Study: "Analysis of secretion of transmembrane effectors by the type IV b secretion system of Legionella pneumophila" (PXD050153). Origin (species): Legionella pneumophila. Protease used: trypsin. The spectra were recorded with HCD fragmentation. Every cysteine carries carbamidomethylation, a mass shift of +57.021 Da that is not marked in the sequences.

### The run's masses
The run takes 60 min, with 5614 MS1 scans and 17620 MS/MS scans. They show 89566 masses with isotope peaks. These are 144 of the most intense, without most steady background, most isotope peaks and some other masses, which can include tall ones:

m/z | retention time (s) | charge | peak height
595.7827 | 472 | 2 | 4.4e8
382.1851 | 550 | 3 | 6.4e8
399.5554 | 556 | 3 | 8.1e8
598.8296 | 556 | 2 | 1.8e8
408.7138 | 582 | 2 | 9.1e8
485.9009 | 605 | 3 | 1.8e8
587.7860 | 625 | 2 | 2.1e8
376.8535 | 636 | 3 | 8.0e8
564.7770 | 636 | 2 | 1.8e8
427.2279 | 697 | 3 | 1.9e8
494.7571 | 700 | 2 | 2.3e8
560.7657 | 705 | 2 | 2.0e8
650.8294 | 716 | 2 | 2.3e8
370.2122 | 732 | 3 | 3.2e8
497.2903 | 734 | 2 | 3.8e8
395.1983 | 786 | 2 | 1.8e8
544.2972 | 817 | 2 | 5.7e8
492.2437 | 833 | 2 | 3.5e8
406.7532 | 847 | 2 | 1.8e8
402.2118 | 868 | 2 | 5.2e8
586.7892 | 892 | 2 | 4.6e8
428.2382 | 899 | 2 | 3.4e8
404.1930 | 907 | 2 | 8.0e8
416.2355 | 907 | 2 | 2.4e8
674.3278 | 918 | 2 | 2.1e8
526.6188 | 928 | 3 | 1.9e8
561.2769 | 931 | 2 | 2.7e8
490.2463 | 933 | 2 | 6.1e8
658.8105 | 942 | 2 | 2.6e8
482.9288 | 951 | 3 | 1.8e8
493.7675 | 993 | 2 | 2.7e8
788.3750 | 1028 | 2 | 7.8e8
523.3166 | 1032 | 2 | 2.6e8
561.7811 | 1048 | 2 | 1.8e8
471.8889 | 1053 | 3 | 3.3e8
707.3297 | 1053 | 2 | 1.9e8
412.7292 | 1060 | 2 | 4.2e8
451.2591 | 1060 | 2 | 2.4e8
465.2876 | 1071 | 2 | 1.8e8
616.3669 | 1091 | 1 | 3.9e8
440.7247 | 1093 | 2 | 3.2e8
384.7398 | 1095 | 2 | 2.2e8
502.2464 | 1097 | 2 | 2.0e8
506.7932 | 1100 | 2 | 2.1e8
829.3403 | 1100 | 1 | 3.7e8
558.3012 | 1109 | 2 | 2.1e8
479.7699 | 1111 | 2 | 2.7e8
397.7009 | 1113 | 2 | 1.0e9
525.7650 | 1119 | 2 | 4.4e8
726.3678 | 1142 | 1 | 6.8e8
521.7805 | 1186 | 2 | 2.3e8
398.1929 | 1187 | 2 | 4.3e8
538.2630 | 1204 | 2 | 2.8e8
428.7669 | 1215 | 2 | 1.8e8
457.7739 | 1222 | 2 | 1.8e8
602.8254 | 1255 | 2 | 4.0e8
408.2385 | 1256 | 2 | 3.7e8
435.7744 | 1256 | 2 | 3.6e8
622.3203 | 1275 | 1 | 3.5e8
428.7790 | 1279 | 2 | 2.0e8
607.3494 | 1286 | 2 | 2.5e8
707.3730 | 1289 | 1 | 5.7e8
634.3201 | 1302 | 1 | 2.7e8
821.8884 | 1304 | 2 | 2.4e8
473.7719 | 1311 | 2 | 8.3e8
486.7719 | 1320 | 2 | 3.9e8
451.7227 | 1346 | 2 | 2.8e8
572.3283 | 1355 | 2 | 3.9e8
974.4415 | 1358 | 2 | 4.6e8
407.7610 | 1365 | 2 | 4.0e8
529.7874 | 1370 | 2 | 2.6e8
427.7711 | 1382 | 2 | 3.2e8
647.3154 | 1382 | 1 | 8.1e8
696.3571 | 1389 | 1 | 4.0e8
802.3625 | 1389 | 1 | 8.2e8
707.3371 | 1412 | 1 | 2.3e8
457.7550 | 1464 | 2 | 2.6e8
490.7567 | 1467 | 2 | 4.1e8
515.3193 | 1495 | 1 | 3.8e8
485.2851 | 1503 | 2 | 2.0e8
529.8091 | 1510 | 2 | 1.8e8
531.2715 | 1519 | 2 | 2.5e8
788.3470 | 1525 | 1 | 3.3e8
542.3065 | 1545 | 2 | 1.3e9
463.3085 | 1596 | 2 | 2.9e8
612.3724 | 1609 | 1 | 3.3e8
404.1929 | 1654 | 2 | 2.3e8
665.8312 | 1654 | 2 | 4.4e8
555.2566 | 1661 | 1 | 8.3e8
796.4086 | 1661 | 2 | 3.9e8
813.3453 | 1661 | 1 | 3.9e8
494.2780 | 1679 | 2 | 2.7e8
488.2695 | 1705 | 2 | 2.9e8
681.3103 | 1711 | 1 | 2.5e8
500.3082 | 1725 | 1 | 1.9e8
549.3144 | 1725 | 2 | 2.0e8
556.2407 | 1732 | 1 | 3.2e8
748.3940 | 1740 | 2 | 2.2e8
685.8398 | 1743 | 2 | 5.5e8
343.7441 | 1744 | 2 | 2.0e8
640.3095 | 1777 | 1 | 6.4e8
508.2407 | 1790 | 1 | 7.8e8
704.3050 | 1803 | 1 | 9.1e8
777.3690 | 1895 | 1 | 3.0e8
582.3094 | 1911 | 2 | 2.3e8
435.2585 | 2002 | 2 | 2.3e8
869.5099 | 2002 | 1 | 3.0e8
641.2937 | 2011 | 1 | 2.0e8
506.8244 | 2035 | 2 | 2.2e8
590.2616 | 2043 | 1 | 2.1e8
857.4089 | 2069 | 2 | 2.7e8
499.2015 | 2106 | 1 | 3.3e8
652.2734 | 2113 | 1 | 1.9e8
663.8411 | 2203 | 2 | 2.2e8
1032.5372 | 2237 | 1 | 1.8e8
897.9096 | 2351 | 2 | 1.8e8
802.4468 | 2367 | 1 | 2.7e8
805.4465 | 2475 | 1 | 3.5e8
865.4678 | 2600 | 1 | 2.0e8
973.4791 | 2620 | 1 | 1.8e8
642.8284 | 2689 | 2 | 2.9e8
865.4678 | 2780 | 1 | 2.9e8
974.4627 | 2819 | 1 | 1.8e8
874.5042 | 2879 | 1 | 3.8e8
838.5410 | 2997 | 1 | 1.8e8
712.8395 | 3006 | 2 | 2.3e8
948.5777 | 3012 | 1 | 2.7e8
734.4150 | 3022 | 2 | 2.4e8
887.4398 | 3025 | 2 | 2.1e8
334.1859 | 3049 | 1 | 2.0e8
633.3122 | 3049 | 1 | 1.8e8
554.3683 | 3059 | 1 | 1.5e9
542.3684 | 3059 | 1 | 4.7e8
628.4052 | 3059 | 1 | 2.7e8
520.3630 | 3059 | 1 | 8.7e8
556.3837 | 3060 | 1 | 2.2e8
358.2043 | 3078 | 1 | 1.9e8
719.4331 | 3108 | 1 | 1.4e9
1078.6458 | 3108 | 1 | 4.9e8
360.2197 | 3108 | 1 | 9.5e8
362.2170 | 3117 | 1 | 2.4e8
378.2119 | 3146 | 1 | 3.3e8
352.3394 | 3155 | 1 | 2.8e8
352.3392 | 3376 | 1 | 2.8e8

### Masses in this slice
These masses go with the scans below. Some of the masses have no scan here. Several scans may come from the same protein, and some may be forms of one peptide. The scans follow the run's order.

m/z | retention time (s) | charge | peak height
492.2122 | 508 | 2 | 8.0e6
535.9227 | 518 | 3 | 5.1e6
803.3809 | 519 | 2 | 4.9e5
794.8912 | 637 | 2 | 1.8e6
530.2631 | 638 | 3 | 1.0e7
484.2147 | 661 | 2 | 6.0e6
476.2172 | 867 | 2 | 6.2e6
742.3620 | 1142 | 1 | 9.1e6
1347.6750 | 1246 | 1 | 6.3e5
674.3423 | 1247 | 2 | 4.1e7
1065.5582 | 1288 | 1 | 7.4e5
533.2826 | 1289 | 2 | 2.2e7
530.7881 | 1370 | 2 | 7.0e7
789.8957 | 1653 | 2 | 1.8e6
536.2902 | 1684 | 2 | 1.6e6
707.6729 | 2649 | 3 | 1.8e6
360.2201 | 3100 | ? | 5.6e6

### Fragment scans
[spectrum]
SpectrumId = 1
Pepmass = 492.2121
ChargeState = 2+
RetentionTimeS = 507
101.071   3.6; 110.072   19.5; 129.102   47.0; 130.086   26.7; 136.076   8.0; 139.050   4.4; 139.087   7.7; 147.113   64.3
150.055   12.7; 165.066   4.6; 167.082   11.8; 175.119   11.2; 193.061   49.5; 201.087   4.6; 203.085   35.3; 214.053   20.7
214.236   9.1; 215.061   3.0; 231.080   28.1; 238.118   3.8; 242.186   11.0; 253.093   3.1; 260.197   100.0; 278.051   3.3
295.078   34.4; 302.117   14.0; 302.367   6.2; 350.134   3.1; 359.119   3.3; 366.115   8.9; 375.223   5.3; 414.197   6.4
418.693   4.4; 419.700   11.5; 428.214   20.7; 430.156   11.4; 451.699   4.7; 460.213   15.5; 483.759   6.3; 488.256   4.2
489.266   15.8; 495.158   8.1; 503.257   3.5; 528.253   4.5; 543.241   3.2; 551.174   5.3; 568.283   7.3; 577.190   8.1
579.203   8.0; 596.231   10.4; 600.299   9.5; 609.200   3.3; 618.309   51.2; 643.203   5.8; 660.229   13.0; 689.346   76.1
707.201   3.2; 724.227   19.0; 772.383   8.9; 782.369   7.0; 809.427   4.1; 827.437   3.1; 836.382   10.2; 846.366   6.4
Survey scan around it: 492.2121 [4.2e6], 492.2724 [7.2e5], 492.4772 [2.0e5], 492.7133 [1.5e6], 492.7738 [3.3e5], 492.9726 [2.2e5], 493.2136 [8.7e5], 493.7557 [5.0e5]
Sequence: M[Oxidation]M[Oxidation]AENDLK
Estimated confidence: confident, 99%
Identified fragments:
m/z 129.102: y1-H2O
m/z 130.086: y1-NH3
m/z 147.113: y1
m/z 201.087: internal-AE
m/z 231.080: b2-CH4SO
m/z 242.186: y2-H2O
m/z 260.197: y2
m/z 295.078: b2
m/z 302.117: b3-CH4SO
m/z 359.119: internal-END
m/z 366.115: b3
m/z 375.223: y3
m/z 418.693: y7++
m/z 430.156: internal-AEND
m/z 460.213: parent-CH4SO++
m/z 489.266: y4
m/z 495.158: b4
m/z 600.299: y5-H2O
m/z 609.200: b5
m/z 618.309: y5
m/z 660.229: b6-CH4SO
m/z 689.346: y6
m/z 707.201: b6-NH3
m/z 724.227: b6
m/z 772.383: y7-CH4SO
m/z 836.382: y7

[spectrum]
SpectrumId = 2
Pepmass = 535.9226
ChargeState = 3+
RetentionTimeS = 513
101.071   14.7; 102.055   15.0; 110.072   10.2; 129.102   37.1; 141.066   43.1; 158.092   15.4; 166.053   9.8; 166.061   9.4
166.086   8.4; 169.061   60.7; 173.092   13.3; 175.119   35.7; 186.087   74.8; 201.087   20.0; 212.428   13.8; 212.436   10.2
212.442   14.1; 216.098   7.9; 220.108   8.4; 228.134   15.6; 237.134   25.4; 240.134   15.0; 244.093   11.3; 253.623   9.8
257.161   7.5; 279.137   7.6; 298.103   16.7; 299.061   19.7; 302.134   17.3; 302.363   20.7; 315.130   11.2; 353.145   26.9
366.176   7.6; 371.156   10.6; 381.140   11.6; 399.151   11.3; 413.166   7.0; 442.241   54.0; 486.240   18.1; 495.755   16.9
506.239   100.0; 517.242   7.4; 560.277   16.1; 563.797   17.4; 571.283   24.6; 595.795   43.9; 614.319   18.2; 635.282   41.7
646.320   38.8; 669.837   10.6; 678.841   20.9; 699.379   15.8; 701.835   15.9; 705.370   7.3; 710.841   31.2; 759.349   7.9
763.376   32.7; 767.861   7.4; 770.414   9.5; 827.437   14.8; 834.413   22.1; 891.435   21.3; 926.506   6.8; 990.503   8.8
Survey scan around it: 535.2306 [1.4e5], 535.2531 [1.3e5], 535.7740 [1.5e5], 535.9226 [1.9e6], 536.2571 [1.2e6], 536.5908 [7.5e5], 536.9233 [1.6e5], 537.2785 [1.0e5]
Sequence: ANQ[Deamidated]TAEVQKEPSM[Oxidation]R
Estimated confidence: confident, 99%
Identified fragments:
m/z 101.071: Q immonium
m/z 102.055: E immonium
m/z 158.092: a2
m/z 169.061: b2-NH3
m/z 173.092: internal-TA
m/z 175.119: y1
m/z 186.087: b2
m/z 201.087: internal-AE
m/z 216.098: internal-NQ[Deamidated]-CO
m/z 228.134: internal-VQ
m/z 244.093: internal-NQ[Deamidated]
m/z 253.623: y4++
m/z 257.161: internal-QK
m/z 298.103: b3-NH3
m/z 302.134: internal-Q[Deamidated]TA
m/z 315.130: b3
m/z 399.151: b4-NH3
m/z 442.241: y4-CH4SO
m/z 486.240: b9++
m/z 495.755: y8++
m/z 506.239: y4
m/z 560.277: y9++
m/z 563.797: y10-CH4SO++
m/z 571.283: y5-CH4SO
m/z 595.795: y10++
m/z 614.319: y11-CH4SO++
m/z 635.282: y5
m/z 646.320: y11++
m/z 678.841: y12-CH4SO++
m/z 699.379: y6-CH4SO
m/z 701.835: y12-H2O++
m/z 710.841: y12++
m/z 759.349: y13-NH3++
m/z 763.376: y6
m/z 767.861: y13++
m/z 827.437: y7-CH4SO
m/z 891.435: y7
m/z 926.506: y8-CH4SO
m/z 990.503: y8

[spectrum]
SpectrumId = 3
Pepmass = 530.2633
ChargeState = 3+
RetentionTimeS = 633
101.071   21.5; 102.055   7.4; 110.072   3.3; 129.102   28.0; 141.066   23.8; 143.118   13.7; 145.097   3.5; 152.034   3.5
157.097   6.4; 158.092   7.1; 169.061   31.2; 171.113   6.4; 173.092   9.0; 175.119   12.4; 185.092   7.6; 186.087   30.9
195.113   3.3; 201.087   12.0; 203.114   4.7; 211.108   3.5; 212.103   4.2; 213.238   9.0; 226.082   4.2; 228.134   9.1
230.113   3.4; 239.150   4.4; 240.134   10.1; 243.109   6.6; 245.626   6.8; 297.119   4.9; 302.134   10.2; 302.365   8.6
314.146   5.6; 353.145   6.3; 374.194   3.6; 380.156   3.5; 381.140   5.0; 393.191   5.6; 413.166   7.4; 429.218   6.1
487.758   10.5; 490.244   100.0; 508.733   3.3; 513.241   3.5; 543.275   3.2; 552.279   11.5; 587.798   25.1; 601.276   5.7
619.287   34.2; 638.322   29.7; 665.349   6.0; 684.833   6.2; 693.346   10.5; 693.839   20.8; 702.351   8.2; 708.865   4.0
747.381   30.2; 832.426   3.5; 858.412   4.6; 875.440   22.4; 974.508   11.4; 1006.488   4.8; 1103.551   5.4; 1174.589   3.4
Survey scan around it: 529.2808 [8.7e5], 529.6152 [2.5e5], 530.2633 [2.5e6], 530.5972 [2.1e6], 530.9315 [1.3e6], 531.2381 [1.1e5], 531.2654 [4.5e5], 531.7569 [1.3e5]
Compared with scan 2, the neutral mass is about 16.98 Da lighter. The peaks in common include that scan's b2 and y1. Moved by the same mass, divided by the ion's charge: that scan's y12++ to 702.351.
Sequence: ANQTAEVQKEPSMR
Estimated confidence: confident, 99%
Identified fragments:
m/z 101.071: Q immonium
m/z 102.055: E immonium
m/z 145.097: internal-TA-CO
m/z 157.097: internal-PS-CO
m/z 158.092: a2
m/z 169.061: b2-NH3
m/z 173.092: internal-TA
m/z 175.119: y1
m/z 185.092: internal-PS
m/z 186.087: b2
m/z 201.087: internal-AE
m/z 212.103: internal-QT-H2O
m/z 228.134: internal-VQ
m/z 230.113: internal-QT
m/z 243.109: internal-NQ
m/z 245.626: y4++
m/z 297.119: b3-NH3
m/z 302.134: internal-TAE
m/z 314.146: b3
m/z 374.194: y6++
m/z 393.191: y3
m/z 429.218: y7-H2O++
m/z 487.758: y8++
m/z 490.244: y4
m/z 543.275: y9-H2O++
m/z 552.279: y9++
m/z 587.798: y10++
m/z 601.276: y5-H2O
m/z 619.287: y5
m/z 638.322: y11++
m/z 693.346: y12-H2O++
m/z 693.839: y12-NH3++
m/z 702.351: y12++
m/z 747.381: y6
m/z 858.412: y7-NH3
m/z 875.440: y7
m/z 974.508: y8
m/z 1103.551: y9
m/z 1174.589: y10

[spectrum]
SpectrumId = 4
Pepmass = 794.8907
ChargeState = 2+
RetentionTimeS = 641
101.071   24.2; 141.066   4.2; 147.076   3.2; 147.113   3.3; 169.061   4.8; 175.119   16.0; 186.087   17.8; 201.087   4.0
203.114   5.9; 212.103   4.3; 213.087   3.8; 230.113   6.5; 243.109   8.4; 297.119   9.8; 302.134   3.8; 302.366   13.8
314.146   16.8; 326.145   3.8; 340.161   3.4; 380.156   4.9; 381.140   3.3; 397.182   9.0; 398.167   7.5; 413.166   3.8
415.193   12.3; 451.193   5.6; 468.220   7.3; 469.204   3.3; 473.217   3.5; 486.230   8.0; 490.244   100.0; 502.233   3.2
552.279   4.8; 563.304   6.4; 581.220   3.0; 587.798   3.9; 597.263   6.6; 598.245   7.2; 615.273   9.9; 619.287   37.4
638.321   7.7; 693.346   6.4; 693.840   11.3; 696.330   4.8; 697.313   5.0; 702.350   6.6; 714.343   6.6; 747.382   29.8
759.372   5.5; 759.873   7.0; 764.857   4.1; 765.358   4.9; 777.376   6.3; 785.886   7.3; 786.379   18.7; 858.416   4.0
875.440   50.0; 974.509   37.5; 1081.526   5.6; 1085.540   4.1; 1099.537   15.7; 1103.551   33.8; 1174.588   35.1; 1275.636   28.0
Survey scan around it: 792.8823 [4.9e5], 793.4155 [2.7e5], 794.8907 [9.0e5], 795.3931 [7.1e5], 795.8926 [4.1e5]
The same neutral mass as scan 3, at another charge and at about the same time. Shared peaks include scan 3's y7, y8, y9, y9++, y10, y10++, y11++ and y12++.
Sequence: ANQTAEVQKEPSMR
Estimated confidence: confident, 99%
Identified fragments:
m/z 101.071: Q immonium
m/z 169.061: b2-NH3
m/z 175.119: y1
m/z 186.087: b2
m/z 201.087: internal-AE
m/z 212.103: internal-QT-H2O
m/z 230.113: internal-QT
m/z 243.109: internal-NQ
m/z 297.119: b3-NH3
m/z 302.134: internal-TAE
m/z 314.146: b3
m/z 397.182: b4-H2O
m/z 398.167: b4-NH3
m/z 415.193: b4
m/z 468.220: b5-H2O
m/z 469.204: b5-NH3
m/z 473.217: y4-NH3
m/z 486.230: b5
m/z 490.244: y4
m/z 552.279: y9++
m/z 587.798: y10++
m/z 597.263: b6-H2O
m/z 598.245: b6-NH3
m/z 615.273: b6
m/z 619.287: y5
m/z 638.321: y11++
m/z 693.346: y12-H2O++
m/z 693.840: y12-NH3++
m/z 696.330: b7-H2O
m/z 697.313: b7-NH3
m/z 702.350: y12++
m/z 714.343: b7
m/z 747.382: y6
m/z 759.372: y13++
m/z 759.873: y13++ M+1
m/z 785.886: parent-H2O++
m/z 786.379: parent-NH3++
m/z 858.416: y7-NH3
m/z 875.440: y7
m/z 974.509: y8
m/z 1081.526: b10-H2O
m/z 1085.540: y9-H2O
m/z 1099.537: b10
m/z 1103.551: y9
m/z 1174.588: y10
m/z 1275.636: y11

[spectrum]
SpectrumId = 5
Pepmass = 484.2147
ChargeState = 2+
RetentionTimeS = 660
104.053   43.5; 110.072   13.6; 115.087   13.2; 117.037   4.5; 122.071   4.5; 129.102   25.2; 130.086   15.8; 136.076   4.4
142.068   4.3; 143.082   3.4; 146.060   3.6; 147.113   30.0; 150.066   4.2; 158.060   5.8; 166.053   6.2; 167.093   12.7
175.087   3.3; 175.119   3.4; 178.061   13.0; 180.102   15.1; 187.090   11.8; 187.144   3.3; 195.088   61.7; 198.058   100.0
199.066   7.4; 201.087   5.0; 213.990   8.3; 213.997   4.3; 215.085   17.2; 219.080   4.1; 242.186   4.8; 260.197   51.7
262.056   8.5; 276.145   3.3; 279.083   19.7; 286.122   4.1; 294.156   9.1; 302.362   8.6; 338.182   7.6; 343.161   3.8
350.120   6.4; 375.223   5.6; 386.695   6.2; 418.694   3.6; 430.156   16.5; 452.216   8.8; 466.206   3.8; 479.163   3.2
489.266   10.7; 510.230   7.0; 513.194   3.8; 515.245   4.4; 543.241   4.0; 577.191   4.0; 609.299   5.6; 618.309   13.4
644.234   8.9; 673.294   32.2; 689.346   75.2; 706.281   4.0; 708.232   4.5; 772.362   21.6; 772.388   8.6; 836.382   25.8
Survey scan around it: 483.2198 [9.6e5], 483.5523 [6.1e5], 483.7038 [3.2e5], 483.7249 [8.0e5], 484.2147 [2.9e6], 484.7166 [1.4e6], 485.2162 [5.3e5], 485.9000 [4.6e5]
Against scan 1, this peptide measures about 15.99 Da lighter. The peaks in common include that scan's y1, y2, y3, y4, y5, y6, y7 and y7++. Shifted by that mass: that scan's b2 to 279.083, b3 to 350.120, b4 to 479.163, b6 to 708.232.
Sequence: MM[Oxidation]AENDLK
Estimated confidence: confident, 98%
Identified fragments:
m/z 104.053: M immonium
m/z 129.102: y1-H2O
m/z 130.086: y1-NH3
m/z 147.113: y1
m/z 215.085: b2-CH4SO
m/z 242.186: y2-H2O
m/z 260.197: y2
m/z 279.083: b2
m/z 286.122: b3-CH4SO
m/z 343.161: internal-NDL
m/z 350.120: b3
m/z 375.223: y3
m/z 386.695: y7-CH4SO++
m/z 418.694: y7++
m/z 430.156: internal-AEND
m/z 452.216: parent-CH4SO++
m/z 479.163: b4
m/z 489.266: y4
m/z 618.309: y5
m/z 644.234: b6-CH4SO
m/z 689.346: y6
m/z 708.232: b6
m/z 772.388: y7-CH4SO
m/z 836.382: y7

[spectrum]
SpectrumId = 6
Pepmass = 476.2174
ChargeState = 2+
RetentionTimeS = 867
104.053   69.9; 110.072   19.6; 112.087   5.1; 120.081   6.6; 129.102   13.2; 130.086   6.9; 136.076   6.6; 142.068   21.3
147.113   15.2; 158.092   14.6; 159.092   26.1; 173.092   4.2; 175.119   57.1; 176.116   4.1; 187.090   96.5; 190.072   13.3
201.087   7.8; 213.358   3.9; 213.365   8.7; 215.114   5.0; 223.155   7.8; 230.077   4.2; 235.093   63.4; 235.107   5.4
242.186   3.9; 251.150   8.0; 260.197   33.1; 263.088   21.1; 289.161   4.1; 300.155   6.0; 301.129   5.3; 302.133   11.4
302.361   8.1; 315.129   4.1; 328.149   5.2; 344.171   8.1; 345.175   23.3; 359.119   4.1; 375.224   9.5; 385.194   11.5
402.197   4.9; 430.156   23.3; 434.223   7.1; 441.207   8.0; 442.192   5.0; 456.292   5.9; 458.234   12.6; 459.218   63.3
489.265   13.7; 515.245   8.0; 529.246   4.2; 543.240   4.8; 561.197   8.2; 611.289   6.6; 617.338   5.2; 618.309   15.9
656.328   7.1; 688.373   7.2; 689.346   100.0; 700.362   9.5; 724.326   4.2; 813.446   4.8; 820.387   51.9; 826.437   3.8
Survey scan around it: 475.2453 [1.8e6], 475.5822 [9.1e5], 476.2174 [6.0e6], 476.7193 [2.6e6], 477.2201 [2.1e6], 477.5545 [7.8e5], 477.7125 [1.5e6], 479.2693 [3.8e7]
Against scan 5, this peptide measures about 15.99 Da lighter. Recurring here: that scan's y1, y2, y3, y4, y5 and y6. Moved by the same mass: that scan's b2 to 263.088, y7 to 820.387.
Sequence: MMAENDLK
Estimated confidence: confident, 99%
Identified fragments:
m/z 104.053: M immonium
m/z 129.102: y1-H2O
m/z 130.086: y1-NH3
m/z 147.113: y1
m/z 173.092: internal-AE-CO
m/z 201.087: internal-AE
m/z 230.077: internal-ND
m/z 235.093: a2
m/z 242.186: y2-H2O
m/z 260.197: y2
m/z 263.088: b2
m/z 315.129: internal-AEN
m/z 345.175: y6++
m/z 359.119: internal-END
m/z 375.224: y3
m/z 430.156: internal-AEND
m/z 489.265: y4
m/z 618.309: y5
m/z 689.346: y6
m/z 820.387: y7

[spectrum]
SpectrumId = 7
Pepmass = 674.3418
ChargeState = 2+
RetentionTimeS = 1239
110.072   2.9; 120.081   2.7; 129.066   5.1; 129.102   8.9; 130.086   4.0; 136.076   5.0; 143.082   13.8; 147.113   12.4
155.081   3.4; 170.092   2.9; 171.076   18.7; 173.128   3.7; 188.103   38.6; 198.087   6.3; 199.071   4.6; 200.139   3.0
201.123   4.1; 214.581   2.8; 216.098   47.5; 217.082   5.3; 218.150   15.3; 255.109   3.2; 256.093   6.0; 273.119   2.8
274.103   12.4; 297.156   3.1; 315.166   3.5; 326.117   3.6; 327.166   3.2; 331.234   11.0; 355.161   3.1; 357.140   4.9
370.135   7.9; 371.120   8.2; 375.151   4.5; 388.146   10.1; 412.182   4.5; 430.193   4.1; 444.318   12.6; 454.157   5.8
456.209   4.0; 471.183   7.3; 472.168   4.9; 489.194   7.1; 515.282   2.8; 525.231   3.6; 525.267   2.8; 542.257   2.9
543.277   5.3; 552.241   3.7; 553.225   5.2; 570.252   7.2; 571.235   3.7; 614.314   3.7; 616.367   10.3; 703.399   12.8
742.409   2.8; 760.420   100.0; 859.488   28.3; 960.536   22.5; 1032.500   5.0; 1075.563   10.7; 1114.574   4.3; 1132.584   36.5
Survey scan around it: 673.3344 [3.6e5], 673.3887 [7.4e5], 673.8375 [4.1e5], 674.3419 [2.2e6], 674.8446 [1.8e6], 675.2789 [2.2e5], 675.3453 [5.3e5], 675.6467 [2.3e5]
Sequence: NTGDTVGSGDLLAK
Estimated confidence: confident, 99%
Identified fragments:
m/z 129.102: y1-H2O
m/z 130.086: y1-NH3
m/z 147.113: y1
m/z 188.103: a2
m/z 198.087: b2-H2O
m/z 199.071: b2-NH3
m/z 200.139: y2-H2O
m/z 201.123: y2-NH3
m/z 216.098: b2
m/z 217.082: internal-DT
m/z 218.150: y2
m/z 255.109: b3-H2O
m/z 256.093: b3-NH3
m/z 273.119: b3
m/z 274.103: internal-TGD
m/z 331.234: y3
m/z 370.135: b4-H2O
m/z 371.120: b4-NH3
m/z 375.151: internal-TGDT
m/z 388.146: b4
m/z 444.318: y4
m/z 471.183: b5-H2O
m/z 472.168: b5-NH3
m/z 489.194: b5
m/z 570.252: b6-H2O
m/z 571.235: b6-NH3
m/z 616.367: y6
m/z 703.399: y7
m/z 742.409: y8-H2O
m/z 760.420: y8
m/z 859.488: y9
m/z 960.536: y10
m/z 1075.563: y11
m/z 1114.574: y12-H2O
m/z 1132.584: y12

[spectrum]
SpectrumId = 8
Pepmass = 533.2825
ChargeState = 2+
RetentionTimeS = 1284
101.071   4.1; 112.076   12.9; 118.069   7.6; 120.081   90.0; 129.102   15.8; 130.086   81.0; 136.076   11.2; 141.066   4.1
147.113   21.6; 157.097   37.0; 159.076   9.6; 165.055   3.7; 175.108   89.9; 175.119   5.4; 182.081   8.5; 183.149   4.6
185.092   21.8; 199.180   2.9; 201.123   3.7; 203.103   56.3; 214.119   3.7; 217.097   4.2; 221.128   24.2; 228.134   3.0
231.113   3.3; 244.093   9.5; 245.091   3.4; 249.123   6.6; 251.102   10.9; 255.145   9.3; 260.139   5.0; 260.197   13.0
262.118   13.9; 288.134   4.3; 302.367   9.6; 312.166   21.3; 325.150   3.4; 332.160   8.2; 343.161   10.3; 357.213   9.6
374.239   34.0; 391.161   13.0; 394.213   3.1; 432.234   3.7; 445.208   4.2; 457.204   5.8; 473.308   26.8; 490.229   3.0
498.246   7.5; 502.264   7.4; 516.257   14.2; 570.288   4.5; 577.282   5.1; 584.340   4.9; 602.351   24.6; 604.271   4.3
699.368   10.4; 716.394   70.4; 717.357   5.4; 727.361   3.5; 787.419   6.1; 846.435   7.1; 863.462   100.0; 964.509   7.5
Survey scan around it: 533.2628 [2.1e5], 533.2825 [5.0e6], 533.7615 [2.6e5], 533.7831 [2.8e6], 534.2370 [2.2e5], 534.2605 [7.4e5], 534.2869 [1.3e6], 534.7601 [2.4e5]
Sequence: TTFNEVNLK
Estimated confidence: confident, 99%
Identified fragments:
m/z 120.081: F immonium
m/z 129.102: y1-H2O
m/z 130.086: y1-NH3
m/z 147.113: y1
m/z 175.108: a2
m/z 185.092: b2-H2O
m/z 203.103: b2
m/z 214.119: internal-VN
m/z 221.128: internal-TF-CO
m/z 228.134: internal-NL
m/z 231.113: internal-TF-H2O
m/z 244.093: internal-NE
m/z 249.123: internal-TF
m/z 260.197: y2
m/z 262.118: internal-FN
m/z 325.150: internal-NEV-H2O
m/z 332.160: b3-H2O
m/z 343.161: internal-NEV
m/z 357.213: y3-NH3
m/z 374.239: y3
m/z 391.161: internal-FNE
m/z 432.234: y7++
m/z 457.204: internal-NEVN
m/z 473.308: y4
m/z 490.229: internal-FNEV
m/z 584.340: y5-H2O
m/z 602.351: y5
m/z 699.368: y6-NH3
m/z 716.394: y6
m/z 846.435: y7-NH3
m/z 863.462: y7
m/z 964.509: y8

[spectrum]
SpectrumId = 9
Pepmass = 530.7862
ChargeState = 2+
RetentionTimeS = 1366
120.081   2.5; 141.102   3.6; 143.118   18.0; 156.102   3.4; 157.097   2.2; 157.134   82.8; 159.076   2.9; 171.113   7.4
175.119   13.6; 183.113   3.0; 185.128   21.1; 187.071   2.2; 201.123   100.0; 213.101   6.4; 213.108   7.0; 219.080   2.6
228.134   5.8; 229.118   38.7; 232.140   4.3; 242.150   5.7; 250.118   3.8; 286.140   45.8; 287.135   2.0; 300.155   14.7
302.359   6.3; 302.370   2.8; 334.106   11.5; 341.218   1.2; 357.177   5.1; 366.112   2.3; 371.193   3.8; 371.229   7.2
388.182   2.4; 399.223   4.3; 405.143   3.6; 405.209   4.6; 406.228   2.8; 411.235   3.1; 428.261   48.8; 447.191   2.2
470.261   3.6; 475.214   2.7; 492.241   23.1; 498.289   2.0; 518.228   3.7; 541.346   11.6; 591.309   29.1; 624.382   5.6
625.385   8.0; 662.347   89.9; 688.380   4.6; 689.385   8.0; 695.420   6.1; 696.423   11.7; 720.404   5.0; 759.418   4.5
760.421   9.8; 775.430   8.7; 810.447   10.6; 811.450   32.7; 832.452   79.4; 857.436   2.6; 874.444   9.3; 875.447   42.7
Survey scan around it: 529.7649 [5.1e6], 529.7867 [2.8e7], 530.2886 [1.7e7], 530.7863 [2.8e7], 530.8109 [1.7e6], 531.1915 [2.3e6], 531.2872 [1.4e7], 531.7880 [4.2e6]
Sequence: DIGIAVSTER
Estimated confidence: confident, 99%
Identified fragments:
m/z 143.118: internal-IG-CO
m/z 157.134: internal-IA-CO
m/z 171.113: internal-IG
m/z 175.119: y1
m/z 185.128: internal-IA
m/z 201.123: a2
m/z 229.118: b2
m/z 242.150: internal-GIA
m/z 286.140: b3
m/z 287.135: y2-NH3
m/z 341.218: internal-GIAV
m/z 371.229: a4
m/z 388.182: y3-NH3
m/z 399.223: b4
m/z 405.209: y3
m/z 470.261: b5
m/z 475.214: y4-NH3
m/z 492.241: y4
m/z 591.309: y5
m/z 662.347: y6
m/z 775.430: y7
m/z 832.452: y8

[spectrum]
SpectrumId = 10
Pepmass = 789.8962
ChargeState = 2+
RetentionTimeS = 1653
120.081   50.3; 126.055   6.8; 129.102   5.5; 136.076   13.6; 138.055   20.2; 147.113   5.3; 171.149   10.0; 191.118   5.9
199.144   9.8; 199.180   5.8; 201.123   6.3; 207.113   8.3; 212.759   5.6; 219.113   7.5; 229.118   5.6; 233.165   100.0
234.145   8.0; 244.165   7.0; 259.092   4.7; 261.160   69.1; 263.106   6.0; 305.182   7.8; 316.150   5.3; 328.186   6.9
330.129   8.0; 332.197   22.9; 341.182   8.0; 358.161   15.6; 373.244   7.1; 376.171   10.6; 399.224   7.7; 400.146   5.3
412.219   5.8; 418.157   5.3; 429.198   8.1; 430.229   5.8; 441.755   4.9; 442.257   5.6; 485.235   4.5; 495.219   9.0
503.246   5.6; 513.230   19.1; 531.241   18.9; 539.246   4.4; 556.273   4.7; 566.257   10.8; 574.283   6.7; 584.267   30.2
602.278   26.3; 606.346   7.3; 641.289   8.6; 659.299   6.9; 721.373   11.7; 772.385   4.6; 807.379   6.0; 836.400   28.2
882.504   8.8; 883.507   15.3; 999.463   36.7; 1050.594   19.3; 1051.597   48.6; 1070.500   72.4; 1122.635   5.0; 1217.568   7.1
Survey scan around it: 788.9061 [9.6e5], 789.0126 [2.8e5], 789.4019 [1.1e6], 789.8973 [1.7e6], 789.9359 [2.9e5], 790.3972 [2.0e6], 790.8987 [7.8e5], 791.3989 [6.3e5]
Sequence: no confident match

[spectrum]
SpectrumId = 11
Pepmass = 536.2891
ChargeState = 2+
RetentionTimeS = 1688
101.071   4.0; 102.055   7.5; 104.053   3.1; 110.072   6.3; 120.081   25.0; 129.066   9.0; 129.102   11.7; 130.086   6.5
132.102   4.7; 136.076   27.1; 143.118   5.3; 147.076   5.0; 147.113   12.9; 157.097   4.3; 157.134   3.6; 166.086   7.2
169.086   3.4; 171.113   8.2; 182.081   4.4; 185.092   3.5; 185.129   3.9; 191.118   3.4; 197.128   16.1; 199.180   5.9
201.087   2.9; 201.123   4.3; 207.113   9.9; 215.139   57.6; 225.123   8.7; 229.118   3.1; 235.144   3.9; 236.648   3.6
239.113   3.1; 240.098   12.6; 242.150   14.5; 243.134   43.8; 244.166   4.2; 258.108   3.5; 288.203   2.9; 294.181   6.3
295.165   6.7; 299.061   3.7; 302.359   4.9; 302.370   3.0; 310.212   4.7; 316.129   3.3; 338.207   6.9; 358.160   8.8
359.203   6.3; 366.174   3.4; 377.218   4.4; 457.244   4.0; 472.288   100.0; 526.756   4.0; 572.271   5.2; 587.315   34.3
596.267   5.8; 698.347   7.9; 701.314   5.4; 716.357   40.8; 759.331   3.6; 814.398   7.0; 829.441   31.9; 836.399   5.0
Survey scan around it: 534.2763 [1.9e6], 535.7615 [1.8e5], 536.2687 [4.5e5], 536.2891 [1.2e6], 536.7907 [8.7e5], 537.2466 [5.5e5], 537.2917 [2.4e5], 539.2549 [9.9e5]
Sequence: ELLEDPSRL
Estimated confidence: confident, 99%
Identified fragments:
m/z 102.055: a1
m/z 132.102: y1
m/z 157.097: internal-PS-CO
m/z 185.092: internal-PS
m/z 215.139: a2
m/z 225.123: b2-H2O
m/z 236.648: y4++
m/z 243.134: b2
m/z 288.203: y2
m/z 338.207: b3-H2O
m/z 358.160: internal-LED
m/z 472.288: y4
m/z 587.315: y5
m/z 698.347: y6-H2O
m/z 716.357: y6
m/z 829.441: y7

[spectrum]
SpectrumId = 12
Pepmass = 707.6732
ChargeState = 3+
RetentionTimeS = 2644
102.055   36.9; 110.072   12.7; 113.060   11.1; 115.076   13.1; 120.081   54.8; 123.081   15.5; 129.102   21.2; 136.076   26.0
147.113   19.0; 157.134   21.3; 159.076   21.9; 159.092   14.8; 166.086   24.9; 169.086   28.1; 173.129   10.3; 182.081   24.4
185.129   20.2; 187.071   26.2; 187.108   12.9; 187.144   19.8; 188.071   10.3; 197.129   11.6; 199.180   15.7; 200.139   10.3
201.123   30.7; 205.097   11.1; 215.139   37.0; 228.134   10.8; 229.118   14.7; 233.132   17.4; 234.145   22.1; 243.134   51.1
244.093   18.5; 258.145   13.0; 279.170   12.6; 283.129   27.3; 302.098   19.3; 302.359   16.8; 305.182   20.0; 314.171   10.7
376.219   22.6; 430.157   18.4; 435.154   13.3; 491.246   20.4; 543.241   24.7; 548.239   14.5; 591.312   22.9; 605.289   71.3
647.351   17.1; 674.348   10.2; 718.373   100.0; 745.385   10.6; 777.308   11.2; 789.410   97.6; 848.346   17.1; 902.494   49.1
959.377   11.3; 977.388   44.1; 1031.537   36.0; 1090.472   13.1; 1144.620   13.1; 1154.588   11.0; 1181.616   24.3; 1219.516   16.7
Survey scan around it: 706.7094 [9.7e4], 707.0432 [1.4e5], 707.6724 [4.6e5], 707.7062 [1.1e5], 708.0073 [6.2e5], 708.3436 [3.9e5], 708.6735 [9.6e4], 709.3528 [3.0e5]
Sequence: DADQLSM[Oxidation]AEIELAINDAASK
Estimated confidence: confident, 99%
Identified fragments:
m/z 102.055: E immonium
m/z 129.102: y1-H2O
m/z 147.113: y1
m/z 157.134: internal-LA-CO
m/z 159.076: a2
m/z 173.129: internal-LS-CO
m/z 185.129: internal-LA
m/z 187.071: b2
m/z 200.139: internal-IN-CO
m/z 201.123: internal-LS
m/z 215.139: internal-EI-CO
m/z 228.134: internal-IN
m/z 234.145: y2
m/z 243.134: internal-EI
m/z 244.093: internal-DQ
m/z 302.098: b3
m/z 305.182: y3
m/z 314.171: internal-AEI
m/z 376.219: y4
m/z 430.157: b4
m/z 435.154: internal-SM[Oxidation]AE
m/z 491.246: y5
m/z 543.241: b5
m/z 605.289: y6
m/z 718.373: y7
m/z 777.308: b7
m/z 789.410: y8
m/z 848.346: b8
m/z 902.494: y9
m/z 959.377: b9-H2O
m/z 977.388: b9
m/z 1031.537: y10
m/z 1090.472: b10
m/z 1144.620: y11
m/z 1219.516: b11

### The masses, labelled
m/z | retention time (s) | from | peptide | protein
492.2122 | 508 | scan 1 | M[Oxidation]M[Oxidation]AENDLK | sucB
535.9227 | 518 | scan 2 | ANQ[Deamidated]TAEVQKEPSM[Oxidation]R | sucB
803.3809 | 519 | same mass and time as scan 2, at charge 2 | ANQ[Deamidated]TAEVQKEPSM[Oxidation]R | sucB
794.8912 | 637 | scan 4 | ANQTAEVQKEPSMR | sucB
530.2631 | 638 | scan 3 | ANQTAEVQKEPSMR | sucB
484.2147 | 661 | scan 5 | MM[Oxidation]AENDLK | sucB
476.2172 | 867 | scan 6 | MMAENDLK | sucB
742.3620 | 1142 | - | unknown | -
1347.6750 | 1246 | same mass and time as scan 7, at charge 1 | NTGDTVGSGDLLAK | sucB
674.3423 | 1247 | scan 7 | NTGDTVGSGDLLAK | sucB
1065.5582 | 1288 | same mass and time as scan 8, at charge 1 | TTFNEVNLK | sucB
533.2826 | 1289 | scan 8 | TTFNEVNLK | sucB
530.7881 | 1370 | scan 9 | DIGIAVSTER | sucB
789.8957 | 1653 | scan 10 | unknown | -
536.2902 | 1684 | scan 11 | ELLEDPSRL | sucB
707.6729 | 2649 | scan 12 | DADQLSM[Oxidation]AEIELAINDAASK | sucB
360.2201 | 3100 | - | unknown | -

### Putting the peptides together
- Scans 1, 2, 3, 4, 5, 6, 7, 8, 9, 11 and 12: 7 peptides of Dihydrolipoyllysine-residue succinyltransferase component of 2-oxoglutarate dehydrogenase complex (sucB, Q5ZY40). These scans cover residues 62-75, 122-129, 158-171, 207-215, 272-281, 290-309 and 397-405 of its 409 residues.